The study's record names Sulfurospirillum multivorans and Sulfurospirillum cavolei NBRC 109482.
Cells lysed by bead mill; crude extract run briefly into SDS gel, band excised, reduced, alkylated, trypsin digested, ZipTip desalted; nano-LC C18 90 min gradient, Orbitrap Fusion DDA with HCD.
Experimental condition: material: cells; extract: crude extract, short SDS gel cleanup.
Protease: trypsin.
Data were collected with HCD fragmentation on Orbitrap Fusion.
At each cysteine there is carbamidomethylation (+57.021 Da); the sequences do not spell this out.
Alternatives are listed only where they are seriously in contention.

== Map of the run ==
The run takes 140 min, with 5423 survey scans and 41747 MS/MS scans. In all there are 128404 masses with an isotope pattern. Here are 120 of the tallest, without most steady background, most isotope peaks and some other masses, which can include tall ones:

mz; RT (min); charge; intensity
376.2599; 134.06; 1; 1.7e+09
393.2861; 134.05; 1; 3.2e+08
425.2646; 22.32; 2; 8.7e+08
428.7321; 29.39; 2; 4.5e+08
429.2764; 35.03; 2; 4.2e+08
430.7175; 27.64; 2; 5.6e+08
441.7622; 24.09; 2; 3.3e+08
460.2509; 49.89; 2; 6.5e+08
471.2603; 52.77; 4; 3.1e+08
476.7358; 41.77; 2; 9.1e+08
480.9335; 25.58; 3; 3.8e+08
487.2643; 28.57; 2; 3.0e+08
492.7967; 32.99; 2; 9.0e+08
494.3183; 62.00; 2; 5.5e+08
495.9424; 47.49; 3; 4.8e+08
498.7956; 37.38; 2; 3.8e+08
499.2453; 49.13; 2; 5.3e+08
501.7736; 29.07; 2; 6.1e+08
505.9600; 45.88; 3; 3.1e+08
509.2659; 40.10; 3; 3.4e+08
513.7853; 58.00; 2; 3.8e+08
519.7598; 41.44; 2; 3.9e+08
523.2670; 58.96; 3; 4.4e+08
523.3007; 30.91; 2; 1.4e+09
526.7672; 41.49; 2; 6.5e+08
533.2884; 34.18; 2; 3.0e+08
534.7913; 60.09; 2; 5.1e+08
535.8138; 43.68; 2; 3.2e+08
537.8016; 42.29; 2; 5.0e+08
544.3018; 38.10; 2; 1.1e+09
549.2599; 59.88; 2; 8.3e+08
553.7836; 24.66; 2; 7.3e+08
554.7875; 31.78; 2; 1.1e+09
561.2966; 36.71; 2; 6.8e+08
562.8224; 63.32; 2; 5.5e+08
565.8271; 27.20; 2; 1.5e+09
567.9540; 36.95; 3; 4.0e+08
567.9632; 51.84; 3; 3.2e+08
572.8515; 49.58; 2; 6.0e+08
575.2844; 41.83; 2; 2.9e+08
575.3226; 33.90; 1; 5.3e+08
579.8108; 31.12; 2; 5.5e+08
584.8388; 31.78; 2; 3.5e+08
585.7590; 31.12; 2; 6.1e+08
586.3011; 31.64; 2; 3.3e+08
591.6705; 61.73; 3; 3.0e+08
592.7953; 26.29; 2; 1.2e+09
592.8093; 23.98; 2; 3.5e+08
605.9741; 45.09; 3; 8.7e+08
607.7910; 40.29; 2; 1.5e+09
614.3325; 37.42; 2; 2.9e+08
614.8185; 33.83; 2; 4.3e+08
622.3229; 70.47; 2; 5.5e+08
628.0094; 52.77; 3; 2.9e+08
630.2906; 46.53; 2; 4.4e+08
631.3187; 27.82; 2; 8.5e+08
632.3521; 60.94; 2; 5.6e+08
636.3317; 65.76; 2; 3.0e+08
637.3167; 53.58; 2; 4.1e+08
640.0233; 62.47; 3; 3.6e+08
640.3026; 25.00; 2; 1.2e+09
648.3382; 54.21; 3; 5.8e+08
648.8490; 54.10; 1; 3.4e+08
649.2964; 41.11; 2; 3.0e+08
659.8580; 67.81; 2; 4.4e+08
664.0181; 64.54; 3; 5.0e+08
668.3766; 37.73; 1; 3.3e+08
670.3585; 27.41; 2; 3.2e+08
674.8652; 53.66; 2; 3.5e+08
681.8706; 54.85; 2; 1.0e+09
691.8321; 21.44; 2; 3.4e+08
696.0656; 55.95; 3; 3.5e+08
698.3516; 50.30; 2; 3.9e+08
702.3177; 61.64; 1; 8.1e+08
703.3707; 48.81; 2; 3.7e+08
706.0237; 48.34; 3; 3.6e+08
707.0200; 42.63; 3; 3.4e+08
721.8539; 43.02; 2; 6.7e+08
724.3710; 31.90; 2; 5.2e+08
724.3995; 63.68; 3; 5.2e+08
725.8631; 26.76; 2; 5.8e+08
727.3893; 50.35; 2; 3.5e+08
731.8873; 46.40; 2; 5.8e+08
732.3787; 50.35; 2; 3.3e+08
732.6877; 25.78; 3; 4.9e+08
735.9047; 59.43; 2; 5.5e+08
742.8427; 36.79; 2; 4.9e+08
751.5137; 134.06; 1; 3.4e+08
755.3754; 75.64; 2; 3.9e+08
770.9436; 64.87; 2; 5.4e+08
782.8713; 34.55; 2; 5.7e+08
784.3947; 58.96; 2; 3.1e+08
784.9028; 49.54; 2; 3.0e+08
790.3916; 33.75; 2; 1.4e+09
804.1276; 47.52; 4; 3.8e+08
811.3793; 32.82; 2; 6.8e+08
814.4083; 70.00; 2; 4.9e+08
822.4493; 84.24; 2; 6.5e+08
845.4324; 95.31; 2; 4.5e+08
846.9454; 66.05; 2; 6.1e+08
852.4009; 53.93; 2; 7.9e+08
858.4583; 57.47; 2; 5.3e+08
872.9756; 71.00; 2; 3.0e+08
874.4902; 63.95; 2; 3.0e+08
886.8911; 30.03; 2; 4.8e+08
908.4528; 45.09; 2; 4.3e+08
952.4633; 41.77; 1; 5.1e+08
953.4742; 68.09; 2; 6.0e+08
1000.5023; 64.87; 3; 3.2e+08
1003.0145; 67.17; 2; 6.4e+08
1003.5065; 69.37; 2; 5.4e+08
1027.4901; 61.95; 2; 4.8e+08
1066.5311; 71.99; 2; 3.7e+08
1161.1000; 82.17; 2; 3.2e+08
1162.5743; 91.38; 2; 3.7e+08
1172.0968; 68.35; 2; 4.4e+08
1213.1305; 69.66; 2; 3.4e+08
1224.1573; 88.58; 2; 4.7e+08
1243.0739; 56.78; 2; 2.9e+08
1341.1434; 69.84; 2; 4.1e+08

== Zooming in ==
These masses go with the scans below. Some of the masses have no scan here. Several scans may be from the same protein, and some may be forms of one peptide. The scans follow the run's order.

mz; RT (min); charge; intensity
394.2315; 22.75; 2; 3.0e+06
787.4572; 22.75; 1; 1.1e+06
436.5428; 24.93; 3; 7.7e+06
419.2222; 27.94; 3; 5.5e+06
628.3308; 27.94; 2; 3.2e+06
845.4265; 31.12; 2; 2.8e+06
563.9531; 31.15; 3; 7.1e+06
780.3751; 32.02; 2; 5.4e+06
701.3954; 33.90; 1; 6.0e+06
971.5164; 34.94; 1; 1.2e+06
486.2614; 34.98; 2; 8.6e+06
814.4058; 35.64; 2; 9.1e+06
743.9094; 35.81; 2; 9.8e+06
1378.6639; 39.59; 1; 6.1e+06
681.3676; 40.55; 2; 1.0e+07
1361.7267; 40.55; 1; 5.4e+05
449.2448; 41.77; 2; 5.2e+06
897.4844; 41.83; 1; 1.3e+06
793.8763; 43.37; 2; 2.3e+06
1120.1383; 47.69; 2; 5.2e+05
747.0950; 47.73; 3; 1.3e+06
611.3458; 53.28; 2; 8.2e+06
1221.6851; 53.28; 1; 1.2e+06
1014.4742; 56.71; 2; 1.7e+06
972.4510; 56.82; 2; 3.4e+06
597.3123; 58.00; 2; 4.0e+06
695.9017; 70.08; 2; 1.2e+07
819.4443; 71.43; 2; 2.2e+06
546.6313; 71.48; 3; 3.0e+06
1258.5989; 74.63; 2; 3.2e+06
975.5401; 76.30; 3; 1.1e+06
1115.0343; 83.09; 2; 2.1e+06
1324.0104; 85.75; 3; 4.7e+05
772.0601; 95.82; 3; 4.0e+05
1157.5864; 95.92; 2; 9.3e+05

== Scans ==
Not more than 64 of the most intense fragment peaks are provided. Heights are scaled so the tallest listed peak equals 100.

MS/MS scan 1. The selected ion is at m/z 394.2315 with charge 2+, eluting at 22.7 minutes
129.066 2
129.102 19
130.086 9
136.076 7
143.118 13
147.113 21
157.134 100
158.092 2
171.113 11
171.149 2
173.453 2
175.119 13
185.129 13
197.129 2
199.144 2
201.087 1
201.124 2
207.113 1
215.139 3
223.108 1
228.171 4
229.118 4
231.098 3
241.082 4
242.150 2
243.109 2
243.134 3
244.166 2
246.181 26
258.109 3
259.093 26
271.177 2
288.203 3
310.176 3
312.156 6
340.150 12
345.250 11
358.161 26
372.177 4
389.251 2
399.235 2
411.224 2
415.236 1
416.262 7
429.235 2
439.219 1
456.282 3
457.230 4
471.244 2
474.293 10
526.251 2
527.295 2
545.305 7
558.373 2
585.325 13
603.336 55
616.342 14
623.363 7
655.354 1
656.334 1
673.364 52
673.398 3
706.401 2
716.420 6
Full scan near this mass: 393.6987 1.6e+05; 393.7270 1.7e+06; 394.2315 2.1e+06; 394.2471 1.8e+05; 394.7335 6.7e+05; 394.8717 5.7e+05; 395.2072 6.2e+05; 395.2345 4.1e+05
Plausible peptides:
1. AIEEVVK (prob. 99%)
Protein: RND efflux system, inner membrane transporter CmeB (SMUL_1360, A0AA86AKY8)
Marked peaks: 147.113 y1, 246.181 y2, 345.250 y3, 474.293 y4, 603.336 y5, 716.420 y6, 185.129 b2, 129.102 y1-H2O, 130.086 y1-NH3, 228.171 y2-H2O, 456.282 y4-H2O, 585.325 y5-H2O, 157.134 a2, 171.149 int. VV-CO, 199.144 int. VV, 201.124 int. EV-CO, 215.139 int. IE-CO, 229.118 int. EV, 231.098 int. EE-CO, 241.082 int. EE-H2O, 243.134 int. IE, 259.093 int. EE, 340.150 int. EEV-H2O, 358.161 int. EEV, 372.177 int. IEE, 457.230 int. EEVV, 471.244 int. IEEV

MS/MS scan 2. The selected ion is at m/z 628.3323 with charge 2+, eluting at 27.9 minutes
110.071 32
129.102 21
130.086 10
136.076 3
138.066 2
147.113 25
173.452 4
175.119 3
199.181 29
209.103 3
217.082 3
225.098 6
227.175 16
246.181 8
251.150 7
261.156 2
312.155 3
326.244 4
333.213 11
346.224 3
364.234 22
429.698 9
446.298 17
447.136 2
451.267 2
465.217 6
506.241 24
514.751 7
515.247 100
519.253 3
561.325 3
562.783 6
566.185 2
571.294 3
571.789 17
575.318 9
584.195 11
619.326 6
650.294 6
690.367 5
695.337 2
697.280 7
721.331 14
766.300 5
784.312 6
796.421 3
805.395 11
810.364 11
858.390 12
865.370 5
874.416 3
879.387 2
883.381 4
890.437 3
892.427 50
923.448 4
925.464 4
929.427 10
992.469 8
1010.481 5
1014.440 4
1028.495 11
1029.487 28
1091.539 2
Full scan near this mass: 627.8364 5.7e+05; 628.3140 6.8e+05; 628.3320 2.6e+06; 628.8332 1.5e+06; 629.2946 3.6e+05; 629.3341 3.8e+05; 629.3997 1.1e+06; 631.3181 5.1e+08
Plausible peptides:
1. ILHSDEDISVK (prob. 99%)
Protein: RND efflux system, inner membrane transporter CmeB (SMUL_1360, A0AA86AKY8)
Marked peaks: 147.113 y1, 246.181 y2, 333.213 y3, 446.298 y4, 561.325 y5, 690.367 y6, 805.395 y7, 892.427 y8, 1029.487 y9, 515.247 y9^2, 571.789 y10^2, 227.175 b2, 364.234 b3, 451.267 b4, 695.337 b6, 810.364 b7, 923.448 b8, 1010.481 b9, 129.102 y1-H2O, 130.086 y1-NH3, 874.416 y8-H2O, 506.241 y9-H2O^2, 562.783 y10-H2O^2, 346.224 b3-H2O, 992.469 b9-H2O, 1091.539 b10-H2O, 199.181 a2, 619.326 prec-H2O^2, 225.098 int. HS, 251.150 int. LH, 447.136 int. SDED, 110.071 imm(H)

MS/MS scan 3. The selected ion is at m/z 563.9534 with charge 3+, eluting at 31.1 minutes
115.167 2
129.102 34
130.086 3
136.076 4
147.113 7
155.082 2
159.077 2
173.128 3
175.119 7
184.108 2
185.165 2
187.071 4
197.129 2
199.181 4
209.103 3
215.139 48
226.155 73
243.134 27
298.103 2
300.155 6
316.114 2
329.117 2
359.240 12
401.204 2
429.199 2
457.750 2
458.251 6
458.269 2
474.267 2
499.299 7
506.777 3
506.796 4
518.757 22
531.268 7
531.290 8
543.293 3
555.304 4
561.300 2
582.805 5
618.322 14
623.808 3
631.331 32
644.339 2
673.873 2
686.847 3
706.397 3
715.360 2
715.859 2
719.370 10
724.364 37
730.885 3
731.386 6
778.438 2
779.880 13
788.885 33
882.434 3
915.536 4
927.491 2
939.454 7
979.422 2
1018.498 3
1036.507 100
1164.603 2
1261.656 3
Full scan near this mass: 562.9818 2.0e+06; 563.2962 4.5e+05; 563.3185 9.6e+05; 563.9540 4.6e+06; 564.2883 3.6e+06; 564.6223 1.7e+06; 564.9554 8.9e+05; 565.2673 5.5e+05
Plausible peptides:
1. IEGEPKPGYTSGDALR (prob. 99%)
Protein: RND efflux system, inner membrane transporter CmeB (SMUL_1360, A0AA86AKY8)
Marked peaks: 175.119 y1, 359.240 y3, 474.267 y4, 531.290 y5, 618.322 y6, 719.370 y7, 882.434 y8, 939.454 y9, 1036.507 y10, 518.757 y10^2, 1164.603 y11, 582.805 y11^2, 1261.656 y12, 631.331 y12^2, 724.364 y14^2, 788.885 y15^2, 243.134 b2, 300.155 b3, 429.199 b4, 1018.498 y10-H2O, 686.847 y13-H2O^2, 715.360 y14-H2O^2, 779.880 y15-H2O^2, 215.139 a2, 401.204 a4, 155.082 int. PG, 159.077 int. EG-CO, 187.071 int. EG, 226.155 int. PK, 298.103 int. EGE-H2O, 316.114 int. EGE, 543.293 int. PKPGY, 644.339 int. PKPGYT, 136.076 imm(Y), 715.859 y14-H2O^2 13C

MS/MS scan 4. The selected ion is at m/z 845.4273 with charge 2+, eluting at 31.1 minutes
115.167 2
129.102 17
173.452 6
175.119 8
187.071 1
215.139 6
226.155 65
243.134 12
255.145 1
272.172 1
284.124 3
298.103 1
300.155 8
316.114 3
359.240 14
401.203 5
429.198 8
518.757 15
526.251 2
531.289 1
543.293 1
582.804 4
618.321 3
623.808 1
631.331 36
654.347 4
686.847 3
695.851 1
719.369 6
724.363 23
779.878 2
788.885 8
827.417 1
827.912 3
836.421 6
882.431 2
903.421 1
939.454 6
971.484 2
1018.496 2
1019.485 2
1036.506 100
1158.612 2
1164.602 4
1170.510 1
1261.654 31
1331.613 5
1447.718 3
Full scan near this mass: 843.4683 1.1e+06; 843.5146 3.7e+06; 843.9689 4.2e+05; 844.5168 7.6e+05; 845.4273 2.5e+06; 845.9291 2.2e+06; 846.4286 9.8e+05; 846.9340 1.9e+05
The same neutral mass as scan 3, at another charge and at about the same time. Recurring here: that scan's y10, y10^2, y11, y11^2, y12, y12^2, y14^2 and y15^2.
Plausible peptides:
1. IEGEPKPGYTSGDALR (prob. 99%)
Protein: RND efflux system, inner membrane transporter CmeB (SMUL_1360, A0AA86AKY8)
Marked peaks: 175.119 y1, 359.240 y3, 531.289 y5, 618.321 y6, 719.369 y7, 882.431 y8, 939.454 y9, 1036.506 y10, 518.757 y10^2, 1164.602 y11, 582.804 y11^2, 1261.654 y12, 631.331 y12^2, 695.851 y13^2, 1447.718 y14, 724.363 y14^2, 788.885 y15^2, 243.134 b2, 300.155 b3, 429.198 b4, 526.251 b5, 654.347 b6, 971.484 b9, 1331.613 b13, 1018.496 y10-H2O, 1019.485 y10-NH3, 686.847 y13-H2O^2, 779.878 y15-H2O^2, 215.139 a2, 401.203 a4, 836.421 prec-H2O^2, 187.071 int. EG, 226.155 int. PK, 284.124 int. GEP, 298.103 int. EGE-H2O, 316.114 int. EGE, 543.293 int. PKPGY

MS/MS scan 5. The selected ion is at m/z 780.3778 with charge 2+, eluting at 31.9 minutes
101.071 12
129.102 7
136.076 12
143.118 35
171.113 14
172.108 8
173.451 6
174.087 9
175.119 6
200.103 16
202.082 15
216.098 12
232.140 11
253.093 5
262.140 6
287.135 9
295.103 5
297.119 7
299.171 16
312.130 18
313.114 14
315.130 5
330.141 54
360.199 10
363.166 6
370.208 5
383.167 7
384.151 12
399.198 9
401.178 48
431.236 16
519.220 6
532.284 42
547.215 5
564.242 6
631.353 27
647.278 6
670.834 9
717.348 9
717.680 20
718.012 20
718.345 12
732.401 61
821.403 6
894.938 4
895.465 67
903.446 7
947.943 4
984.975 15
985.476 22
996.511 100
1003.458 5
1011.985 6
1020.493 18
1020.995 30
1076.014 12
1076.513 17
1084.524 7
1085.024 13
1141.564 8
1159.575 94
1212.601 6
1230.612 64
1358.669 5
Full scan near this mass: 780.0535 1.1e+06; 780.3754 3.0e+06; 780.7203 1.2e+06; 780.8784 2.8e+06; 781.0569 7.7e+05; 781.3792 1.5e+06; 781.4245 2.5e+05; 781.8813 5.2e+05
Plausible peptides:
1. NSQAYTYTVTAQGR (prob. 99%)
Protein: RND efflux system, inner membrane transporter CmeB (SMUL_1360, A0AA86AKY8)
Marked peaks: 175.119 y1, 232.140 y2, 360.199 y3, 431.236 y4, 532.284 y5, 631.353 y6, 732.401 y7, 895.465 y8, 996.511 y9, 1159.575 y10, 1230.612 y11, 1358.669 y12, 202.082 b2, 330.141 b3, 401.178 b4, 564.242 b5, 1141.564 y10-H2O, 1212.601 y11-H2O, 670.834 y12-H2O^2, 312.130 b3-H2O, 313.114 b3-NH3, 383.167 b4-H2O, 384.151 b4-NH3, 547.215 b5-NH3, 647.278 b6-H2O, 174.087 a2, 172.108 int. QA-CO, 200.103 int. QA, 216.098 int. SQ, 287.135 int. SQA, 363.166 int. QAY, 101.071 imm(Q), 136.076 imm(Y)

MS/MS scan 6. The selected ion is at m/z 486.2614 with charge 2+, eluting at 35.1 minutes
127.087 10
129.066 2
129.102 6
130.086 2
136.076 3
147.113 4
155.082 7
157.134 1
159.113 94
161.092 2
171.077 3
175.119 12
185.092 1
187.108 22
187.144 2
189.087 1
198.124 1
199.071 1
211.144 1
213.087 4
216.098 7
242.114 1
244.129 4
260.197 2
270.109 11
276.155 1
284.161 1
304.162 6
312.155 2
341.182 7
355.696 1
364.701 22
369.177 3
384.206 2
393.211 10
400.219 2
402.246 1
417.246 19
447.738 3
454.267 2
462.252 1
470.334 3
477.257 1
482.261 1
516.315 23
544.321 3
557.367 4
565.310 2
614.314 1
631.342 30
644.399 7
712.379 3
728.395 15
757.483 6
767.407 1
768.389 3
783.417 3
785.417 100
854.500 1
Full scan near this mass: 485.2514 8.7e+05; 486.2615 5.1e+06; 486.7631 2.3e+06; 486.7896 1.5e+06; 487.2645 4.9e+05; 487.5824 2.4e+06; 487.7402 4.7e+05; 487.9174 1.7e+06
Plausible peptides:
1. SVGPDVLER (prob. 99%)
Protein: RND efflux system, inner membrane transporter CmeB (SMUL_1360, A0AA86AKY8)
Marked peaks: 175.119 y1, 304.162 y2, 417.246 y3, 516.315 y4, 631.342 y5, 728.395 y6, 364.701 y6^2, 785.417 y7, 393.211 y7^2, 187.108 b2, 244.129 b3, 341.182 b4, 400.219 y3-NH3, 614.314 y5-NH3, 355.696 y6-H2O^2, 767.407 y7-H2O, 768.389 y7-NH3, 384.206 y7-H2O^2, 159.113 a2, 477.257 prec-H2O^2, 127.087 int. GP-CO, 155.082 int. GP, 185.092 int. PD-CO, 213.087 int. PD, 270.109 int. GPD, 312.155 int. PDV, 369.177 int. VGPD

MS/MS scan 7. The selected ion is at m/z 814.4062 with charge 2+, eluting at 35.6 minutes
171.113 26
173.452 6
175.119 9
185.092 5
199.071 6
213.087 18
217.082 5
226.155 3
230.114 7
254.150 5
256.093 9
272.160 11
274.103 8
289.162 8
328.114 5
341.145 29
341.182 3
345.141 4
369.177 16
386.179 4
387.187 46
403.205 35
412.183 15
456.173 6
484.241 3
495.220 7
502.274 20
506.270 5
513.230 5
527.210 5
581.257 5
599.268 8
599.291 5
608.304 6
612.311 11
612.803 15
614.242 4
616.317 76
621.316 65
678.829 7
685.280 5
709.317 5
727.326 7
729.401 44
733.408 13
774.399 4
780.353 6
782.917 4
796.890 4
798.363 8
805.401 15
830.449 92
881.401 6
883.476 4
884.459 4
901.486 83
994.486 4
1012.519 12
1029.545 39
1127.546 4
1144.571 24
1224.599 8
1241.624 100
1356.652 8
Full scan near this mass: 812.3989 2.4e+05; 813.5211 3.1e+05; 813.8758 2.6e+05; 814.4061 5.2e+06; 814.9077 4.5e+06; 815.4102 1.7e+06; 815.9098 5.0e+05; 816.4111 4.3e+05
Plausible peptides:
1. IGTDPDQATINVNNR (prob. 99%)
Protein: RND efflux system, inner membrane transporter CmeB (SMUL_1360, A0AA86AKY8)
Marked peaks: 175.119 y1, 289.162 y2, 403.205 y3, 502.274 y4, 616.317 y5, 729.401 y6, 830.449 y7, 901.486 y8, 1029.545 y9, 1144.571 y10, 1241.624 y11, 621.316 y11^2, 1356.652 y12, 678.829 y12^2, 171.113 b2, 272.160 b3, 387.187 b4, 484.241 b5, 599.268 b6, 727.326 b7, 798.363 b8, 386.179 y3-NH3, 599.291 y5-NH3, 883.476 y8-H2O, 884.459 y8-NH3, 1012.519 y9-NH3, 506.270 y9-H2O^2, 1127.546 y10-NH3, 1224.599 y11-NH3, 612.311 y11-H2O^2, 612.803 y11-NH3^2, 254.150 b3-H2O, 369.177 b4-H2O, 581.257 b6-H2O, 709.317 b7-H2O, 780.353 b8-H2O, 881.401 b9-H2O, 994.486 b10-H2O, 805.401 prec-H2O^2, 185.092 int. DP-CO, 199.071 int. TD-H2O, 213.087 int. DP, 217.082 int. TD, 256.093 int. GTD-H2O, 274.103 int. GTD, 328.114 int. DPD, 341.145 int. PDQ, 412.183 int. PDQA, 456.173 int. DPDQ, 513.230 int. PDQAT

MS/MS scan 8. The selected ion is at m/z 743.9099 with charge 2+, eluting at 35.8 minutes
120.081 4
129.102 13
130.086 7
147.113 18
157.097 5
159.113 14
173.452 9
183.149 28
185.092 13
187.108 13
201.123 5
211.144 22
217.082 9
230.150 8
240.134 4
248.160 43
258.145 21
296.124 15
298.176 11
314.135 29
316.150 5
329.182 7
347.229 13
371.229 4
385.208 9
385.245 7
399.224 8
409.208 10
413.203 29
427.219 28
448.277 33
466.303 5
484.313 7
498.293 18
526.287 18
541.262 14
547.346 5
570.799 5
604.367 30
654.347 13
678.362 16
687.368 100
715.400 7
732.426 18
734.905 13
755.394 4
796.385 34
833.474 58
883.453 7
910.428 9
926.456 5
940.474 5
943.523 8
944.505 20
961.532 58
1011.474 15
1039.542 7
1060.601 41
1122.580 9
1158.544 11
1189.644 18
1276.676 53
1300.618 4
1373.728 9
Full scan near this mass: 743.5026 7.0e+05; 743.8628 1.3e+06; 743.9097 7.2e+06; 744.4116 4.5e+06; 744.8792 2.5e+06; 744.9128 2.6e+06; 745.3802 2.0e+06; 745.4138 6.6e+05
Plausible peptides:
1. LPSEVQTQGVTVTK (prob. 99%)
Protein: RND efflux system, inner membrane transporter CmeB (SMUL_1360, A0AA86AKY8)
Marked peaks: 147.113 y1, 248.160 y2, 347.229 y3, 448.277 y4, 547.346 y5, 604.367 y6, 732.426 y7, 833.474 y8, 961.532 y9, 1060.601 y10, 1189.644 y11, 1276.676 y12, 1373.728 y13, 687.368 y13^2, 211.144 b2, 298.176 b3, 427.219 b4, 526.287 b5, 654.347 b6, 755.394 b7, 883.453 b8, 940.474 b9, 1039.542 b10, 129.102 y1-H2O, 130.086 y1-NH3, 230.150 y2-H2O, 715.400 y7-NH3, 943.523 y9-H2O, 944.505 y9-NH3, 678.362 y13-H2O^2, 409.208 b4-H2O, 1122.580 b11-H2O, 183.149 a2, 399.224 a4, 498.293 a5, 734.905 prec-H2O^2, 157.097 int. GV, 185.092 int. PS, 201.123 int. VT, 217.082 int. SE, 296.124 int. PSE-H2O, 314.135 int. PSE, 316.150 int. SEV, 413.203 int. PSEV, 541.262 int. PSEVQ
Likely interfering peptide: SVAAFTNPSTNSYK [z=2] - 187.108 b2, 258.145 b3, 329.182 b4, 796.385 y7, 910.428 y8, 1011.474 y9, 1158.544 y10, 1300.618 y12

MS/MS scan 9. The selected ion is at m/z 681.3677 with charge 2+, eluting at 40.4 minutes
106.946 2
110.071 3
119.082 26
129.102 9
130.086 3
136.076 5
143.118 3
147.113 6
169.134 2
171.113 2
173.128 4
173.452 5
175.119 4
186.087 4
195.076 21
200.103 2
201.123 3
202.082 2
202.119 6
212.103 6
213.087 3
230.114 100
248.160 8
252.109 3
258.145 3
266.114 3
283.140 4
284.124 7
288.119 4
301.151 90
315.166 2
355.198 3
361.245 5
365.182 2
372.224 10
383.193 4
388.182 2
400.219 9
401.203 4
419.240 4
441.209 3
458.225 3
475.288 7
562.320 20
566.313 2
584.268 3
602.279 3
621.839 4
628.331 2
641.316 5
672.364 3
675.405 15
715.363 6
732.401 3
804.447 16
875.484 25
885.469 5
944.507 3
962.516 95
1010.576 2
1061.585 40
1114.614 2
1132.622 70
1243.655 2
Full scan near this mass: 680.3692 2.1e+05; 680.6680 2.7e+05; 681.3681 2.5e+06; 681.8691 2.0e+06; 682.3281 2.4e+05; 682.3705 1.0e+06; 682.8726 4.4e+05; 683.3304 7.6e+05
Plausible peptides:
1. TQAVSAEISNITK (prob. 99%)
Protein: RND efflux system, inner membrane transporter CmeB (SMUL_1360, A0AA86AKY8)
Marked peaks: 147.113 y1, 248.160 y2, 361.245 y3, 475.288 y4, 562.320 y5, 675.405 y6, 804.447 y7, 875.484 y8, 962.516 y9, 1061.585 y10, 1132.622 y11, 230.114 b2, 301.151 b3, 400.219 b4, 129.102 y1-H2O, 130.086 y1-NH3, 944.507 y9-H2O, 1114.614 y11-H2O, 1243.655 y12-NH3, 621.839 y12-H2O^2, 212.103 b2-H2O, 213.087 b2-NH3, 283.140 b3-H2O, 284.124 b3-NH3, 383.193 b4-NH3, 202.119 a2, 372.224 a4, 672.364 prec-H2O^2, 143.118 int. AV-CO, 171.113 int. AV, 173.128 int. IS-CO, 200.103 int. QA, 201.123 int. IS, 202.082 int. SN, 258.145 int. AVS, 288.119 int. SAE, 315.166 int. ISN, 401.203 int. SAEI

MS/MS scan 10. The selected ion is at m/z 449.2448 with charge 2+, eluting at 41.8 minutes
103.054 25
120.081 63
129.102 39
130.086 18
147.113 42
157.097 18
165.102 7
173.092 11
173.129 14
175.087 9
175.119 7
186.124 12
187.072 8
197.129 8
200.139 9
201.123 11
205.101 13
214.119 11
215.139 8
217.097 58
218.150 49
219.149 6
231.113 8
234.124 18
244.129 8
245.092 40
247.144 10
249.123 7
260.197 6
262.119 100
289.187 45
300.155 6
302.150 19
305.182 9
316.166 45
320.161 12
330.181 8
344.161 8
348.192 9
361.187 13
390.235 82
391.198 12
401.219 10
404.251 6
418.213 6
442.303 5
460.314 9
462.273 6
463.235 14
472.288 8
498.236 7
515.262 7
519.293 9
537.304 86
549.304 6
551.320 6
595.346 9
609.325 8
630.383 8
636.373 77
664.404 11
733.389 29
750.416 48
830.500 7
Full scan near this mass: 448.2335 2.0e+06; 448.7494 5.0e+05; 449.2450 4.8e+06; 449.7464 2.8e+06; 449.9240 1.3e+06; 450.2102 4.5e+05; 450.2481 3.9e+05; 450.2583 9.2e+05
Plausible peptides:
1. FNVFTAAK (prob. 99%)
Protein: RND efflux system, inner membrane transporter CmeB (SMUL_1360, A0AA86AKY8)
Marked peaks: 147.113 y1, 218.150 y2, 289.187 y3, 390.235 y4, 537.304 y5, 636.373 y6, 750.416 y7, 262.119 b2, 361.187 b3, 129.102 y1-H2O, 130.086 y1-NH3, 200.139 y2-H2O, 201.123 y2-NH3, 519.293 y5-H2O, 733.389 y7-NH3, 245.092 b2-NH3, 344.161 b3-NH3, 234.124 a2, 173.092 int. TA, 186.124 int. NV-CO, 214.119 int. NV, 219.149 int. VF-CO, 231.113 int. FT-H2O, 244.129 int. TAA, 247.144 int. VF, 249.123 int. FT, 302.150 int. FTA-H2O, 320.161 int. FTA, 330.181 int. VFT-H2O, 348.192 int. VFT, 391.198 int. FTAA, 120.081 imm(F)

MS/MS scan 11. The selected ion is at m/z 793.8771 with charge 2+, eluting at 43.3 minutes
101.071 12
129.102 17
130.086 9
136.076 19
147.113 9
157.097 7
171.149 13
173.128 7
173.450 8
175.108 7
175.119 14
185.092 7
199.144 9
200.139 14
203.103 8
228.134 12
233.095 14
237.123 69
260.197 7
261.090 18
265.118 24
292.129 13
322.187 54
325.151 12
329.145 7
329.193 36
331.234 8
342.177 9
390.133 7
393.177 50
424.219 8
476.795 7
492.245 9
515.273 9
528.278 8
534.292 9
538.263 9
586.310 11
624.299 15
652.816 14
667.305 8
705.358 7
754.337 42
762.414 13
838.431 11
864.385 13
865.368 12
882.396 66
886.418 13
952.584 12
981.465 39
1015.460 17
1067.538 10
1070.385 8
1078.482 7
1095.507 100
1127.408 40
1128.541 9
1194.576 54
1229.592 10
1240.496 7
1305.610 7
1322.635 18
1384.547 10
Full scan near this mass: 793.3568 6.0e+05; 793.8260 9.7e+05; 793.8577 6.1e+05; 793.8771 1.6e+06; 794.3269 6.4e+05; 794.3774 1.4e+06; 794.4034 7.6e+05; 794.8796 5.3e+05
Plausible peptides:
1. TYQVNVQSETDFR (prob. 99%)
Protein: RND efflux system, inner membrane transporter CmeB (SMUL_1360, A0AA86AKY8)
Marked peaks: 175.119 y1, 322.187 y2, 538.263 y4, 667.305 y5, 754.337 y6, 882.396 y7, 981.465 y8, 1095.507 y9, 1194.576 y10, 1322.635 y11, 265.118 b2, 393.177 b3, 492.245 b4, 705.358 b6, 864.385 y7-H2O, 865.368 y7-NH3, 1078.482 y9-NH3, 1305.610 y11-NH3, 652.816 y11-H2O^2, 237.123 a2, 200.139 int. QV-CO, 228.134 int. QV, 292.129 int. YQ, 342.177 int. QVN, 101.071 imm(Q), 136.076 imm(Y)
Likely interfering peptide: MEEETQTITDNFK [z=2] - 147.113 y1, 261.090 b2, 390.133 b3, 624.299 y5, 838.431 y7, 1067.538 y9

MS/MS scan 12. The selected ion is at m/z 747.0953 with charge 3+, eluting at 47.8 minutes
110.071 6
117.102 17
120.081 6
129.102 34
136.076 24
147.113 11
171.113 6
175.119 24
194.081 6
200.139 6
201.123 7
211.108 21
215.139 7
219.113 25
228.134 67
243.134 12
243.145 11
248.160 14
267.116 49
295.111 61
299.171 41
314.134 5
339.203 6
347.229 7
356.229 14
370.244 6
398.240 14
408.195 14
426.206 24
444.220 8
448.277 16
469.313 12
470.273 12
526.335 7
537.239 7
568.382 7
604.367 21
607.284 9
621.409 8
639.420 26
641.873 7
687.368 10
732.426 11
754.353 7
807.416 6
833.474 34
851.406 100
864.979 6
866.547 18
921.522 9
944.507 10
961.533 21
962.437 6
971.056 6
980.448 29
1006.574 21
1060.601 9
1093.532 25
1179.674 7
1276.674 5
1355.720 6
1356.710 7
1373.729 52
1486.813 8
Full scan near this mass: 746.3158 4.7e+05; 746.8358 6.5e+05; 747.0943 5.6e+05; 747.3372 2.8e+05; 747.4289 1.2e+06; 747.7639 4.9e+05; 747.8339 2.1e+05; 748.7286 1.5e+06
Compared with scan 8, the neutral mass is about 752.46 Da heavier. Shared peaks include that scan's y6, y7, y8, y9, y10, y12, y13 and y13^2. Moved by the same mass: scan 8's b4 to 1179.674 (b11 here).
Plausible peptides:
1. VQAVLNKLPSEVQTQGVTVTK (prob. 99%)
Protein: RND efflux system, inner membrane transporter CmeB (SMUL_1360, A0AA86AKY8)
Marked peaks: 147.113 y1, 248.160 y2, 347.229 y3, 448.277 y4, 604.367 y6, 732.426 y7, 833.474 y8, 961.533 y9, 1060.601 y10, 1276.674 y12, 1373.729 y13, 687.368 y13^2, 1486.813 y14, 864.979 y16^2, 921.522 y17^2, 971.056 y18^2, 1006.574 y19^2, 228.134 b2, 299.171 b3, 398.240 b4, 866.547 b8, 1179.674 b11, 129.102 y1-H2O, 944.507 y9-NH3, 1355.720 y13-H2O, 1356.710 y13-NH3, 211.108 b2-NH3, 200.139 a2, 370.244 a4, 171.113 int. AV, 201.123 int. VT, 243.145 int. NK, 314.134 int. PSE, 356.229 int. LNK, 469.313 int. LNKL

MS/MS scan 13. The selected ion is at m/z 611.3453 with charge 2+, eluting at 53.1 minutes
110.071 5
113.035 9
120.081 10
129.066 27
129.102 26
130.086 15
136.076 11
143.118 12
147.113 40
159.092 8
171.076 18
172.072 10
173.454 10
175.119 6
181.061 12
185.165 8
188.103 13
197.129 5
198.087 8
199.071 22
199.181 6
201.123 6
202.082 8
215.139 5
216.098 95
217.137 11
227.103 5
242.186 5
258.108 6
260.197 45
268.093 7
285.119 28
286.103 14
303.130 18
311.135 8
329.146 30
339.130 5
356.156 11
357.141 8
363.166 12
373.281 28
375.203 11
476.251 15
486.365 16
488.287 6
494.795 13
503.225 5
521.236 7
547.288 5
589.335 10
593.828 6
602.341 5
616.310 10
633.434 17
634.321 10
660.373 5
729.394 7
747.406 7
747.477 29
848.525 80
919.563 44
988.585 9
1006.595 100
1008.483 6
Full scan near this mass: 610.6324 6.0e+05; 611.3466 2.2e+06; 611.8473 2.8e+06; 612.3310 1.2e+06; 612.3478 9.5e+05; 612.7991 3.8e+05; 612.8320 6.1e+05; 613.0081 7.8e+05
Plausible peptides:
1. TNSATNFLILK (prob. 99%)
Protein: RND efflux system, inner membrane transporter CmeB (SMUL_1360, A0AA86AKY8)
Marked peaks: 147.113 y1, 260.197 y2, 373.281 y3, 486.365 y4, 633.434 y5, 747.477 y6, 848.525 y7, 919.563 y8, 1006.595 y9, 216.098 b2, 303.130 b3, 129.102 y1-H2O, 130.086 y1-NH3, 242.186 y2-H2O, 988.585 y9-H2O, 494.795 y9-H2O^2, 198.087 b2-H2O, 199.071 b2-NH3, 285.119 b3-H2O, 286.103 b3-NH3, 356.156 b4-H2O, 357.141 b4-NH3, 188.103 a2, 602.341 prec-H2O^2, 202.082 int. NS, 363.166 int. TNF, 375.203 int. NFL, 476.251 int. TNFL, 488.287 int. NFLI, 120.081 imm(F)

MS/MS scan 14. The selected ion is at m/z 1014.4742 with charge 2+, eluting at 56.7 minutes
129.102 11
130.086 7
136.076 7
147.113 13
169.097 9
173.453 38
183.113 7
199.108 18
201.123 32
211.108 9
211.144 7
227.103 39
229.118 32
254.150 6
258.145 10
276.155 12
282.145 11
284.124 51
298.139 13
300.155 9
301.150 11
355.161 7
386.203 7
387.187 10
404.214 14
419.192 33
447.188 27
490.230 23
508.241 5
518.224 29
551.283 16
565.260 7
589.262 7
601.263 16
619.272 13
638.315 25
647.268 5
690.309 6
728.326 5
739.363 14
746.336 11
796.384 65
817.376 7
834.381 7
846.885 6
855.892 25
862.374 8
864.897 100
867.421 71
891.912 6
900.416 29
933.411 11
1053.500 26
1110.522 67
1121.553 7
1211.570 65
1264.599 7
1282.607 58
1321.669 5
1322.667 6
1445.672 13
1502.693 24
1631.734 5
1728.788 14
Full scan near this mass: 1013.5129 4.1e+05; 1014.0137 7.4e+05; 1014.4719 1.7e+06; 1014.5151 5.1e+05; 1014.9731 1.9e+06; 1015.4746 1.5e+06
Plausible peptides:
1. EVAPEGYATGWAGTSFQEK (prob. 99%)
Protein: RND efflux system, inner membrane transporter CmeB (SMUL_1360, A0AA86AKY8)
Marked peaks: 147.113 y1, 276.155 y2, 404.214 y3, 551.283 y4, 638.315 y5, 739.363 y6, 796.384 y7, 867.421 y8, 1053.500 y9, 1110.522 y10, 1211.570 y11, 1282.607 y12, 1445.672 y13, 1502.693 y14, 1631.734 y15, 1728.788 y16, 864.897 y16^2, 900.416 y17^2, 229.118 b2, 300.155 b3, 746.336 b7, 817.376 b8, 129.102 y1-H2O, 130.086 y1-NH3, 258.145 y2-H2O, 386.203 y3-H2O, 387.187 y3-NH3, 1264.599 y12-H2O, 855.892 y16-H2O^2, 211.108 b2-H2O, 282.145 b3-H2O, 508.241 b5-H2O, 565.260 b6-H2O, 728.326 b7-H2O, 201.123 a2, 169.097 int. AP, 199.108 int. PE-CO, 227.103 int. PE, 284.124 int. PEG, 298.139 int. APE, 355.161 int. APEG, 447.188 int. PEGY, 518.224 int. PEGYA, 619.272 int. PEGYAT, 136.076 imm(Y)

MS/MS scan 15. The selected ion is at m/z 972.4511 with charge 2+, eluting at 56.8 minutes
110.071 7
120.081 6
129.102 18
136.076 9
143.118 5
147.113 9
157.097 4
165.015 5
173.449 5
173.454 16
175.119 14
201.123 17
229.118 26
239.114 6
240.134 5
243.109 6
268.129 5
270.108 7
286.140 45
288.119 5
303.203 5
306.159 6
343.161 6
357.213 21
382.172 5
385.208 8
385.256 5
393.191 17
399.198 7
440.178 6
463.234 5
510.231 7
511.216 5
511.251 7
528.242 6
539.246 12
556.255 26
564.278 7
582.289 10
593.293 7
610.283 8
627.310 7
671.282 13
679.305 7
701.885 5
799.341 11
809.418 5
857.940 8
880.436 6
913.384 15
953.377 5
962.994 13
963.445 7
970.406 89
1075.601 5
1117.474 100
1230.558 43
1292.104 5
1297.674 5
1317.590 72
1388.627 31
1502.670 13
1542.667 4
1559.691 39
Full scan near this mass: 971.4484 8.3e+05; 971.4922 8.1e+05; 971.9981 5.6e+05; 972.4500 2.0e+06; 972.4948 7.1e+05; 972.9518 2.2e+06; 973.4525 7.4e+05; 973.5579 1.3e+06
Plausible peptides:
1. VEGVGNASLFGNQDYSMR (prob. 99%)
Protein: RND efflux system, inner membrane transporter CmeB (SMUL_1360, A0AA86AKY8)
Marked peaks: 175.119 y1, 306.159 y2, 393.191 y3, 556.255 y4, 671.282 y5, 799.341 y6, 913.384 y7, 970.406 y8, 1117.474 y9, 1230.558 y10, 1317.590 y11, 1502.670 y13, 1559.691 y14, 229.118 b2, 286.140 b3, 385.208 b4, 627.310 b7, 953.377 y8-NH3, 1542.667 y14-NH3, 268.129 b3-H2O, 539.246 b6-NH3, 610.283 b7-NH3, 809.418 b9-H2O, 201.123 a2, 357.213 a4, 963.445 prec-H2O^2, 129.102 int. GV-CO, 157.097 int. GV, 243.109 int. NQ, 343.161 int. EGVG, 120.081 imm(F), 136.076 imm(Y)

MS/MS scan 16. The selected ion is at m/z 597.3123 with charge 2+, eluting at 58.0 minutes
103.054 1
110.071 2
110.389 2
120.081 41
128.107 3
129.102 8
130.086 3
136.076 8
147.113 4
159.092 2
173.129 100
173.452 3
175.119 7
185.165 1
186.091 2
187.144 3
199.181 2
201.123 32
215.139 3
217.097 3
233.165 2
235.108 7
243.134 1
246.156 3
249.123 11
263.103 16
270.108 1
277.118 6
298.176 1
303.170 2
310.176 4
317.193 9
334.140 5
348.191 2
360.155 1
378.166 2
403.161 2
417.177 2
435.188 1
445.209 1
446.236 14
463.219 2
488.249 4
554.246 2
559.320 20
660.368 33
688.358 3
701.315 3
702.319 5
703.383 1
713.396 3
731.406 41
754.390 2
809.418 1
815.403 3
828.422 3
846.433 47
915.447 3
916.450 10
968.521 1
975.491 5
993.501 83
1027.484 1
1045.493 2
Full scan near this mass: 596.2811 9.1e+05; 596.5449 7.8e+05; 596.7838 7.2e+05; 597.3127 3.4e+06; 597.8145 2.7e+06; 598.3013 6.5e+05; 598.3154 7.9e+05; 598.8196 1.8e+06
Plausible peptides:
1. SIFDATLEAAR (prob. 99%)
Protein: RND efflux system, inner membrane transporter CmeB (SMUL_1360, A0AA86AKY8)
Marked peaks: 175.119 y1, 246.156 y2, 317.193 y3, 446.236 y4, 559.320 y5, 660.368 y6, 731.406 y7, 846.433 y8, 993.501 y9, 201.123 b2, 348.191 b3, 463.219 b4, 713.396 y7-H2O, 828.422 y8-H2O, 975.491 y9-H2O, 488.249 y9-H2O^2, 445.209 b4-H2O, 173.129 a2, 187.144 int. TL-CO, 215.139 int. TL, 235.108 int. FD-CO, 243.134 int. LE, 263.103 int. FD, 334.140 int. FDA, 435.188 int. FDAT, 120.081 imm(F)

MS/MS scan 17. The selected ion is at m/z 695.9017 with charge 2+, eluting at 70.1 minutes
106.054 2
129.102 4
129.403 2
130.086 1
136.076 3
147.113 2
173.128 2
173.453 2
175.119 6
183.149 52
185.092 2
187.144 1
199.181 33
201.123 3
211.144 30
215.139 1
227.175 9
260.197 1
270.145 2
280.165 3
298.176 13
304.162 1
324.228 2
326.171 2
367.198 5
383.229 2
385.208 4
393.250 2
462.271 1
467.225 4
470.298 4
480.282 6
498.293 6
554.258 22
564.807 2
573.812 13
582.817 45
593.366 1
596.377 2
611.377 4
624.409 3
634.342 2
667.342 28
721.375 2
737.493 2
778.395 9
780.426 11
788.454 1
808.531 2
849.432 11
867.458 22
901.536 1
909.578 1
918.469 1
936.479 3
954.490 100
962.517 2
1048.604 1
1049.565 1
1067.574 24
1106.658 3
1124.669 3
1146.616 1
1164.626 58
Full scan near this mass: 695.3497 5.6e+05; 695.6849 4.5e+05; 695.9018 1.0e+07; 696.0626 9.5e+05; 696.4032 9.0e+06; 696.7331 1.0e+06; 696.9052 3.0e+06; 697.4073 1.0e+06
Plausible peptides:
1. LIPLSSLISYER (prob. 99%)
Protein: RND efflux system, inner membrane transporter CmeB (SMUL_1360, A0AA86AKY8)
Marked peaks: 175.119 y1, 304.162 y2, 467.225 y3, 554.258 y4, 667.342 y5, 780.426 y6, 867.458 y7, 954.490 y8, 1067.574 y9, 1164.626 y10, 582.817 y10^2, 227.175 b2, 324.228 b3, 611.377 b6, 936.479 y8-H2O, 1049.565 y9-H2O, 1146.616 y10-H2O, 573.812 y10-H2O^2, 593.366 b6-H2O, 199.181 a2, 173.128 int. LS-CO, 183.149 int. IP-CO, 201.123 int. LS, 211.144 int. IP, 280.165 int. PLS-H2O, 298.176 int. PLS, 385.208 int. PLSS, 498.293 int. PLSSL, 136.076 imm(Y)

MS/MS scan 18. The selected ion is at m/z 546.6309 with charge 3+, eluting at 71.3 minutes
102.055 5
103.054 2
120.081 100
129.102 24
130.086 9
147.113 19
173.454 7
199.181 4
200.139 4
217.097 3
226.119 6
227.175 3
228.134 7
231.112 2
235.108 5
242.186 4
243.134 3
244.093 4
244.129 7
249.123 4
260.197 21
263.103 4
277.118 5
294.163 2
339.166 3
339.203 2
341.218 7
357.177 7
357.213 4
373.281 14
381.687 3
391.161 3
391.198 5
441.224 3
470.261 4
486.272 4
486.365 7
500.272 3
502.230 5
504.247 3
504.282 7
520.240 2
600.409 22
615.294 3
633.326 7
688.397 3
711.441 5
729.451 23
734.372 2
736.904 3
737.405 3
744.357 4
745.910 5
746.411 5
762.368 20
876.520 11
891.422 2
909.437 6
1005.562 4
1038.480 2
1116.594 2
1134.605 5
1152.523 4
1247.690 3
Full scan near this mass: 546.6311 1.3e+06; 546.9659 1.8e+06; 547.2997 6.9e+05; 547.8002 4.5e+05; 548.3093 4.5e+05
Plausible peptides:
1. FDKIEEFENIILK (prob. 99%)
Protein: RND efflux system, inner membrane transporter CmeB (SMUL_1360, A0AA86AKY8)
Marked peaks: 147.113 y1, 260.197 y2, 373.281 y3, 486.365 y4, 600.409 y5, 729.451 y6, 876.520 y7, 1005.562 y8, 1134.605 y9, 1247.690 y10, 688.397 y11^2, 745.910 y12^2, 263.103 b2, 391.198 b3, 504.282 b4, 633.326 b5, 762.368 b6, 381.687 b6^2, 909.437 b7, 1038.480 b8, 1152.523 b9, 129.102 y1-H2O, 130.086 y1-NH3, 242.186 y2-H2O, 711.441 y6-H2O, 1116.594 y9-H2O, 736.904 y12-H2O^2, 486.272 b4-H2O, 244.129 b4-NH3^2, 744.357 b6-H2O, 891.422 b7-H2O, 235.108 a2, 734.372 a6, 199.181 int. II-CO, 200.139 int. NI-CO, 227.175 int. II, 228.134 int. NI, 243.134 int. IE, 244.093 int. EN, 249.123 int. EF-CO, 277.118 int. EF, 339.166 int. ENI-H2O, 341.218 int. NII, 357.177 int. ENI, 357.213 int. DKI, 391.161 int. FEN, 470.261 int. ENII, 500.272 int. KIEE, 504.247 int. FENI, 102.055 imm(E), 120.081 imm(F), 737.405 y12-H2O^2 13C, 746.411 y12^2 13C

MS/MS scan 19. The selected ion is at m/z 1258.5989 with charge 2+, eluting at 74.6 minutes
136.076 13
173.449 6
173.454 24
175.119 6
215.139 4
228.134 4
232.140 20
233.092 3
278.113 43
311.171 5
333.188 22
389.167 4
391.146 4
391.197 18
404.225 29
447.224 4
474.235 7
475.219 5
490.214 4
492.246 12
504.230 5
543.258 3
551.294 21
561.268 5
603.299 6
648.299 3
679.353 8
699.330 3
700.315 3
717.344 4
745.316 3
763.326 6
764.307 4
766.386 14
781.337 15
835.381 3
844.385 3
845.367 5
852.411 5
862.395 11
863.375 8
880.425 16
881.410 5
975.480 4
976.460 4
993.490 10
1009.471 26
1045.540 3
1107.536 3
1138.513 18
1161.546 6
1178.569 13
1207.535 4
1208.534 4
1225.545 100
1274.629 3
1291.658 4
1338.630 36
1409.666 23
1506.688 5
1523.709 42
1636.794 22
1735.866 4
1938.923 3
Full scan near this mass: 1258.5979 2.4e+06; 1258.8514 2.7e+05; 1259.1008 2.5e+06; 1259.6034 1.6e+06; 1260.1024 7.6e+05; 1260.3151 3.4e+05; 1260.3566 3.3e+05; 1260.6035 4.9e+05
Plausible peptides:
1. YNLTSSDVINAISEENSQFATGR (prob. 99%)
Protein: RND efflux system, inner membrane transporter CmeB (SMUL_1360, A0AA86AKY8)
Marked peaks: 175.119 y1, 232.140 y2, 333.188 y3, 404.225 y4, 551.294 y5, 679.353 y6, 766.386 y7, 880.425 y8, 1009.471 y9, 1138.513 y10, 1225.545 y11, 1338.630 y12, 1409.666 y13, 1523.709 y14, 1735.866 y16, 278.113 b2, 391.197 b3, 492.246 b4, 781.337 b7, 993.490 b9, 1107.536 b10, 1178.569 b11, 1291.658 b12, 1207.535 y11-H2O, 1506.688 y14-NH3, 474.235 b4-H2O, 475.219 b4-NH3, 561.268 b5-H2O, 648.299 b6-H2O, 763.326 b7-H2O, 764.307 b7-NH3, 862.395 b8-H2O, 863.375 b8-NH3, 975.480 b9-H2O, 976.460 b9-NH3, 1161.546 b11-NH3, 1274.629 b12-NH3, 215.139 int. LT, 228.134 int. NL, 389.167 int. SSDV, 391.146 int. TSSD, 136.076 imm(Y), 1208.534 y11-H2O 13C

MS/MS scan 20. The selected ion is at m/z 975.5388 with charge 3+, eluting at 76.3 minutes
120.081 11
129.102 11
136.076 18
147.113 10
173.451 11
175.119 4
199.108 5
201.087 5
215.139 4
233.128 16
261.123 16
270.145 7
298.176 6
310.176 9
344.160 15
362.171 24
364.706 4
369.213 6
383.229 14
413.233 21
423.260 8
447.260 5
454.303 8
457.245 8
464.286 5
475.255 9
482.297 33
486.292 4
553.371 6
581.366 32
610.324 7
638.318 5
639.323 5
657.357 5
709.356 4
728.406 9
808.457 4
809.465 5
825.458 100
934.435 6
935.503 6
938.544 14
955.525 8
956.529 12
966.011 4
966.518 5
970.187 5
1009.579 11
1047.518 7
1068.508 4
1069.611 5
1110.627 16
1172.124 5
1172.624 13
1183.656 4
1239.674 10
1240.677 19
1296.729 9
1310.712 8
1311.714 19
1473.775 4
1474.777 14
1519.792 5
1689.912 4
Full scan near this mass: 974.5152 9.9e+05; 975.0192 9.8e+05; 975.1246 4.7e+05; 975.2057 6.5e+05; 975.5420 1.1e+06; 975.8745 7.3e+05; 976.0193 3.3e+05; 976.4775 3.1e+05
Plausible peptides:
1. VPTALVPMEDKGYLISVTALPPAASLNR selected as M+1 (prob. 90%)
Protein: RND efflux system, inner membrane transporter CmeB (SMUL_1360, A0AA86AKY8)
Marked peaks: 175.119 y1, 728.406 y7, 364.706 y7^2, 825.458 y8, 413.233 y8^2, 938.544 y9, 1009.579 y10, 1110.627 y11, 1296.729 y13, 1172.124 y22^2, 298.176 b3, 369.213 b4, 482.297 b5, 581.366 b6, 809.465 b8, 464.286 b5-H2O, 454.303 a5, 553.371 a6, 199.108 int. PT, 270.145 int. PTA, 383.229 int. PTAL, 447.260 int. GYLI, 136.076 imm(Y), 1172.624 y22^2 13C

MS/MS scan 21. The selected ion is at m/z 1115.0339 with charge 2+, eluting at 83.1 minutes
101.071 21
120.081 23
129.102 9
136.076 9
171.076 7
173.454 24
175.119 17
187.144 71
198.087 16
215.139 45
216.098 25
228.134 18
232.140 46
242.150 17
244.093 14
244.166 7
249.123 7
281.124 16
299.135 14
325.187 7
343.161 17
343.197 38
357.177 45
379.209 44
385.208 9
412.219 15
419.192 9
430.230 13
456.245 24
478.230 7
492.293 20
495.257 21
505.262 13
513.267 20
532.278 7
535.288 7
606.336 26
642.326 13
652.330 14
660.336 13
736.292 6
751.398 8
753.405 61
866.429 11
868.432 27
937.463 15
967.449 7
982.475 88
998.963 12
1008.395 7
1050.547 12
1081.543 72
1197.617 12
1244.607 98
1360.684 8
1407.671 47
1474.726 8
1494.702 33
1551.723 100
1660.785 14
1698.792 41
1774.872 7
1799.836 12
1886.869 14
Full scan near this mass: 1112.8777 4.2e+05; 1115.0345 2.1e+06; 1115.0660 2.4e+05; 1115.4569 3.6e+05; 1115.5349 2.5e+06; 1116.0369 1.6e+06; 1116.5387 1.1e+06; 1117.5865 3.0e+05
Plausible peptides:
1. TLQSTFGSYYVNDFNLFGR (prob. 99%)
Protein: RND efflux system, inner membrane transporter CmeB (SMUL_1360, A0AA86AKY8)
Marked peaks: 175.119 y1, 232.140 y2, 379.209 y3, 492.293 y4, 606.336 y5, 753.405 y6, 868.432 y7, 982.475 y8, 1081.543 y9, 1244.607 y10, 1407.671 y11, 1494.702 y12, 1551.723 y13, 1698.792 y14, 1799.836 y15, 1886.869 y16, 215.139 b2, 343.197 b3, 430.230 b4, 998.963 y17-H2O^2, 325.187 b3-H2O, 412.219 b4-H2O, 513.267 b5-H2O, 660.336 b6-H2O, 967.449 b9-H2O, 187.144 a2, 198.087 int. QS-H2O, 216.098 int. QS, 228.134 int. NL, 242.150 int. LQ, 249.123 int. TF, 101.071 imm(Q), 120.081 imm(F), 136.076 imm(Y)

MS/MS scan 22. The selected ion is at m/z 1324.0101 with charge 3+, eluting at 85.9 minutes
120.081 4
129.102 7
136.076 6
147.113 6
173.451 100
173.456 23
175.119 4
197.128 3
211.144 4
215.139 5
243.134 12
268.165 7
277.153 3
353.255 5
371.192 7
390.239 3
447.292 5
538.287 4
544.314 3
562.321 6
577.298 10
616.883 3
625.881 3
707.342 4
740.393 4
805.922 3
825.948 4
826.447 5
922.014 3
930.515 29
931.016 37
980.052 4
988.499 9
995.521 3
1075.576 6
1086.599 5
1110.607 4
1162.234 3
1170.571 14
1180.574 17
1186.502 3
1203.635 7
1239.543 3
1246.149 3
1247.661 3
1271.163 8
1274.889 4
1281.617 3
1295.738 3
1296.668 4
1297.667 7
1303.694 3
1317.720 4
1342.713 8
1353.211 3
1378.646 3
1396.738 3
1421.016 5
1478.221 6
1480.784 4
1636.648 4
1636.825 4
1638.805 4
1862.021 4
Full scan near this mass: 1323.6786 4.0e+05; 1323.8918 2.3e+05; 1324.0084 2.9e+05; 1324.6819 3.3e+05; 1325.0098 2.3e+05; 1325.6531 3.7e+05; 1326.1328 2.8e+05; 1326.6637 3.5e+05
Plausible peptides:
1. LELGAESYDVTSTLN[Deamidated]GQTMVPIGIYLQSGANALDTAKK (prob. 85%)
2. something unlisted (prob. 15%)
Protein: RND efflux system, inner membrane transporter CmeB (SMUL_1360, A0AA86AKY8)
Marked peaks: 147.113 y1, 447.292 y4, 562.321 y5, 1075.576 y11, 538.287 y11^2, 1203.635 y12, 740.393 y14^2, 930.515 y18^2, 980.052 y19^2, 1246.149 y24^2, 1353.211 y26^2, 1396.738 y27^2, 243.134 b2, 129.102 y1-H2O, 544.314 y5-H2O, 215.139 a2, 268.165 int. PIG, 371.192 int. ELGA, 390.239 int. IYL, 136.076 imm(Y), 931.016 y18^2 13C

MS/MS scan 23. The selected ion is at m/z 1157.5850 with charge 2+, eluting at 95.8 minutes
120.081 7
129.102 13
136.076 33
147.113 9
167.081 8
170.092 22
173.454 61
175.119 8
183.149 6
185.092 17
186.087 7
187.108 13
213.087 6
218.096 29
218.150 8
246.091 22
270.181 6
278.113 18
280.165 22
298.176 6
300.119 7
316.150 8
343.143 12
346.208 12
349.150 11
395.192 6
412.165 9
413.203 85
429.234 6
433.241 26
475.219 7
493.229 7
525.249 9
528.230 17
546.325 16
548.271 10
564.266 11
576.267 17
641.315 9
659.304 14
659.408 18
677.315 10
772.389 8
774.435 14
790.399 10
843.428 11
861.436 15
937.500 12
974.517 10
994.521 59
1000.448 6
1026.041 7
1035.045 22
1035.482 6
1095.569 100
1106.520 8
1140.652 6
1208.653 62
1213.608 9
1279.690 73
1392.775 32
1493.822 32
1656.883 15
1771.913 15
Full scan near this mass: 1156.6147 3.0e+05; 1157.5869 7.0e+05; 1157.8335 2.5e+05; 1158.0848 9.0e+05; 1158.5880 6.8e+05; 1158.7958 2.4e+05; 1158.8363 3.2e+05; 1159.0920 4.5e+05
Plausible peptides:
1. NMPSIDYTLAITGYDLLSGAAK (prob. 99%)
Protein: RND efflux system, inner membrane transporter CmeB (SMUL_1360, A0AA86AKY8)
Marked peaks: 147.113 y1, 218.150 y2, 346.208 y4, 433.241 y5, 546.325 y6, 659.408 y7, 774.435 y8, 937.500 y9, 994.521 y10, 1095.569 y11, 1208.653 y12, 1279.690 y13, 1392.775 y14, 1493.822 y15, 1656.883 y16, 1771.913 y17, 1035.045 y20^2, 246.091 b2, 343.143 b3, 1035.482 b9, 1106.520 b10, 129.102 y1-H2O, 1026.041 y20-H2O^2, 412.165 b4-H2O, 525.249 b5-H2O, 218.096 a2, 167.081 int. PS-H2O, 185.092 int. PS, 280.165 int. PSI-H2O, 298.176 int. PSI, 316.150 int. SID, 413.203 int. PSID, 429.234 int. DLLS, 493.229 int. IDYT, 576.267 int. PSIDY, 677.315 int. PSIDYT, 136.076 imm(Y)

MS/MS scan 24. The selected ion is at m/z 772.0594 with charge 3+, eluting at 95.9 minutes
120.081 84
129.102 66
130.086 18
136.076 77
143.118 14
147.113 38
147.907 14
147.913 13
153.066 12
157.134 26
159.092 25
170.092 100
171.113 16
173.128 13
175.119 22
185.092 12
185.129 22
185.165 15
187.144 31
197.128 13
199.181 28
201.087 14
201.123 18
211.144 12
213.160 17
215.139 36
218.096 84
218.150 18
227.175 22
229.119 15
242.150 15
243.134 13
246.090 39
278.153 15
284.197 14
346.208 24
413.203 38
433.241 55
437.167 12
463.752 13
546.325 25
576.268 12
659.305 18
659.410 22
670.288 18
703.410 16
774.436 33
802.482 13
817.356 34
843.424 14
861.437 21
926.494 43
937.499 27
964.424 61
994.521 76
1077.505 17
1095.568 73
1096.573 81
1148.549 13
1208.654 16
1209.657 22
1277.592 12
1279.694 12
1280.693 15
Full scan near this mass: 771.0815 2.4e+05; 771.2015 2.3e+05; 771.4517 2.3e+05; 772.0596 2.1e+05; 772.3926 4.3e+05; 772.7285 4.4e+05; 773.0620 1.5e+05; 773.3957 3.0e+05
Same neutral mass as scan 23, at another charge and at about the same time. Shared peaks include scan 23's y6, y7, y8, y9, y10, y11, y12 and y13.
Plausible peptides:
1. NMPSIDYTLAITGYDLLSGAAK (prob. 99%)
Protein: RND efflux system, inner membrane transporter CmeB (SMUL_1360, A0AA86AKY8)
Marked peaks: 147.113 y1, 218.150 y2, 346.208 y4, 433.241 y5, 546.325 y6, 659.410 y7, 774.436 y8, 937.499 y9, 994.521 y10, 1095.568 y11, 1208.654 y12, 1279.694 y13, 246.090 b2, 129.102 y1-H2O, 130.086 y1-NH3, 201.123 y2-NH3, 218.096 a2, 413.203 int. PSID, 437.167 int. TGYD, 576.268 int. PSIDY, 136.076 imm(Y), 1096.573 y11 13C, 1209.657 y12 13C, 1280.693 y13 13C

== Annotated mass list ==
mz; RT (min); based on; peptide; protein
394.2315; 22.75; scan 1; AIEEVVK; RND efflux system, inner membrane transporter CmeB (A0AA86AKY8)
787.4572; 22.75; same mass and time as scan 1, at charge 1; AIEEVVK; RND efflux system, inner membrane transporter CmeB (A0AA86AKY8)
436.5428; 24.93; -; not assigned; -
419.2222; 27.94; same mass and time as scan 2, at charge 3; ILHSDEDISVK; RND efflux system, inner membrane transporter CmeB (A0AA86AKY8)
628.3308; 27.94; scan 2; ILHSDEDISVK; RND efflux system, inner membrane transporter CmeB (A0AA86AKY8)
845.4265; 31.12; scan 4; IEGEPKPGYTSGDALR; RND efflux system, inner membrane transporter CmeB (A0AA86AKY8)
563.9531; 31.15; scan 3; IEGEPKPGYTSGDALR; RND efflux system, inner membrane transporter CmeB (A0AA86AKY8)
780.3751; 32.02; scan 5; NSQAYTYTVTAQGR; RND efflux system, inner membrane transporter CmeB (A0AA86AKY8)
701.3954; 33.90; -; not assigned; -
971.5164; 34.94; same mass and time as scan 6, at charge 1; SVGPDVLER; RND efflux system, inner membrane transporter CmeB (A0AA86AKY8)
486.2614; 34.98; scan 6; SVGPDVLER; RND efflux system, inner membrane transporter CmeB (A0AA86AKY8)
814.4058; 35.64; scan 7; IGTDPDQATINVNNR; RND efflux system, inner membrane transporter CmeB (A0AA86AKY8)
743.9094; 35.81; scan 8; LPSEVQTQGVTVTK; RND efflux system, inner membrane transporter CmeB (A0AA86AKY8)
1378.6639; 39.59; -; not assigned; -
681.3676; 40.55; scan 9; TQAVSAEISNITK; RND efflux system, inner membrane transporter CmeB (A0AA86AKY8)
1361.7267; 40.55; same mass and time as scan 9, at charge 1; TQAVSAEISNITK; RND efflux system, inner membrane transporter CmeB (A0AA86AKY8)
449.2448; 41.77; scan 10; FNVFTAAK; RND efflux system, inner membrane transporter CmeB (A0AA86AKY8)
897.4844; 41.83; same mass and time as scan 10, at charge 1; FNVFTAAK; RND efflux system, inner membrane transporter CmeB (A0AA86AKY8)
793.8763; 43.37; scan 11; TYQVNVQSETDFR; RND efflux system, inner membrane transporter CmeB (A0AA86AKY8)
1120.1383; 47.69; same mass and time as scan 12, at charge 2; VQAVLNKLPSEVQTQGVTVTK; RND efflux system, inner membrane transporter CmeB (A0AA86AKY8)
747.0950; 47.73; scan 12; VQAVLNKLPSEVQTQGVTVTK; RND efflux system, inner membrane transporter CmeB (A0AA86AKY8)
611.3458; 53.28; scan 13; TNSATNFLILK; RND efflux system, inner membrane transporter CmeB (A0AA86AKY8)
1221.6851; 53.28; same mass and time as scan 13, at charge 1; TNSATNFLILK; RND efflux system, inner membrane transporter CmeB (A0AA86AKY8)
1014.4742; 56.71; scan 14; EVAPEGYATGWAGTSFQEK; RND efflux system, inner membrane transporter CmeB (A0AA86AKY8)
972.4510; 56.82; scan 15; VEGVGNASLFGNQDYSMR; RND efflux system, inner membrane transporter CmeB (A0AA86AKY8)
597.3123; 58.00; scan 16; SIFDATLEAAR; RND efflux system, inner membrane transporter CmeB (A0AA86AKY8)
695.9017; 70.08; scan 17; LIPLSSLISYER; RND efflux system, inner membrane transporter CmeB (A0AA86AKY8)
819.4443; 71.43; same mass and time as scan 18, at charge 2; FDKIEEFENIILK; RND efflux system, inner membrane transporter CmeB (A0AA86AKY8)
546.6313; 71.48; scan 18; FDKIEEFENIILK; RND efflux system, inner membrane transporter CmeB (A0AA86AKY8)
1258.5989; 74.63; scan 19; YNLTSSDVINAISEENSQFATGR; RND efflux system, inner membrane transporter CmeB (A0AA86AKY8)
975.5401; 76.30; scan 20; VPTALVPMEDKGYLISVTALPPAASLNR selected as M+1; RND efflux system, inner membrane transporter CmeB (A0AA86AKY8)
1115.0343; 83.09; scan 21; TLQSTFGSYYVNDFNLFGR; RND efflux system, inner membrane transporter CmeB (A0AA86AKY8)
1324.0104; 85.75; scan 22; LELGAESYDVTSTLN[Deamidated]GQTMVPIGIYLQSGANALDTAKK; RND efflux system, inner membrane transporter CmeB (A0AA86AKY8)
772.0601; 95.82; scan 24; NMPSIDYTLAITGYDLLSGAAK; RND efflux system, inner membrane transporter CmeB (A0AA86AKY8)
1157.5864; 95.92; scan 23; NMPSIDYTLAITGYDLLSGAAK; RND efflux system, inner membrane transporter CmeB (A0AA86AKY8)

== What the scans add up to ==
- Scans 1, 2, 3, 4, 5, 6, 7, 8, 9, 10, 11, 12, 13, 14, 15, 16, 17, 18, 19, 20, 21, 22, 23 and 24: 22 peptides of RND efflux system, inner membrane transporter CmeB (SMUL_1360, A0AA86AKY8). These scans cover residues 97-132, 170-187, 198-220, 228-254, 270-307, 421-431, 557-630, 746-777, 795-865 and 956-966 of its 1042 residues.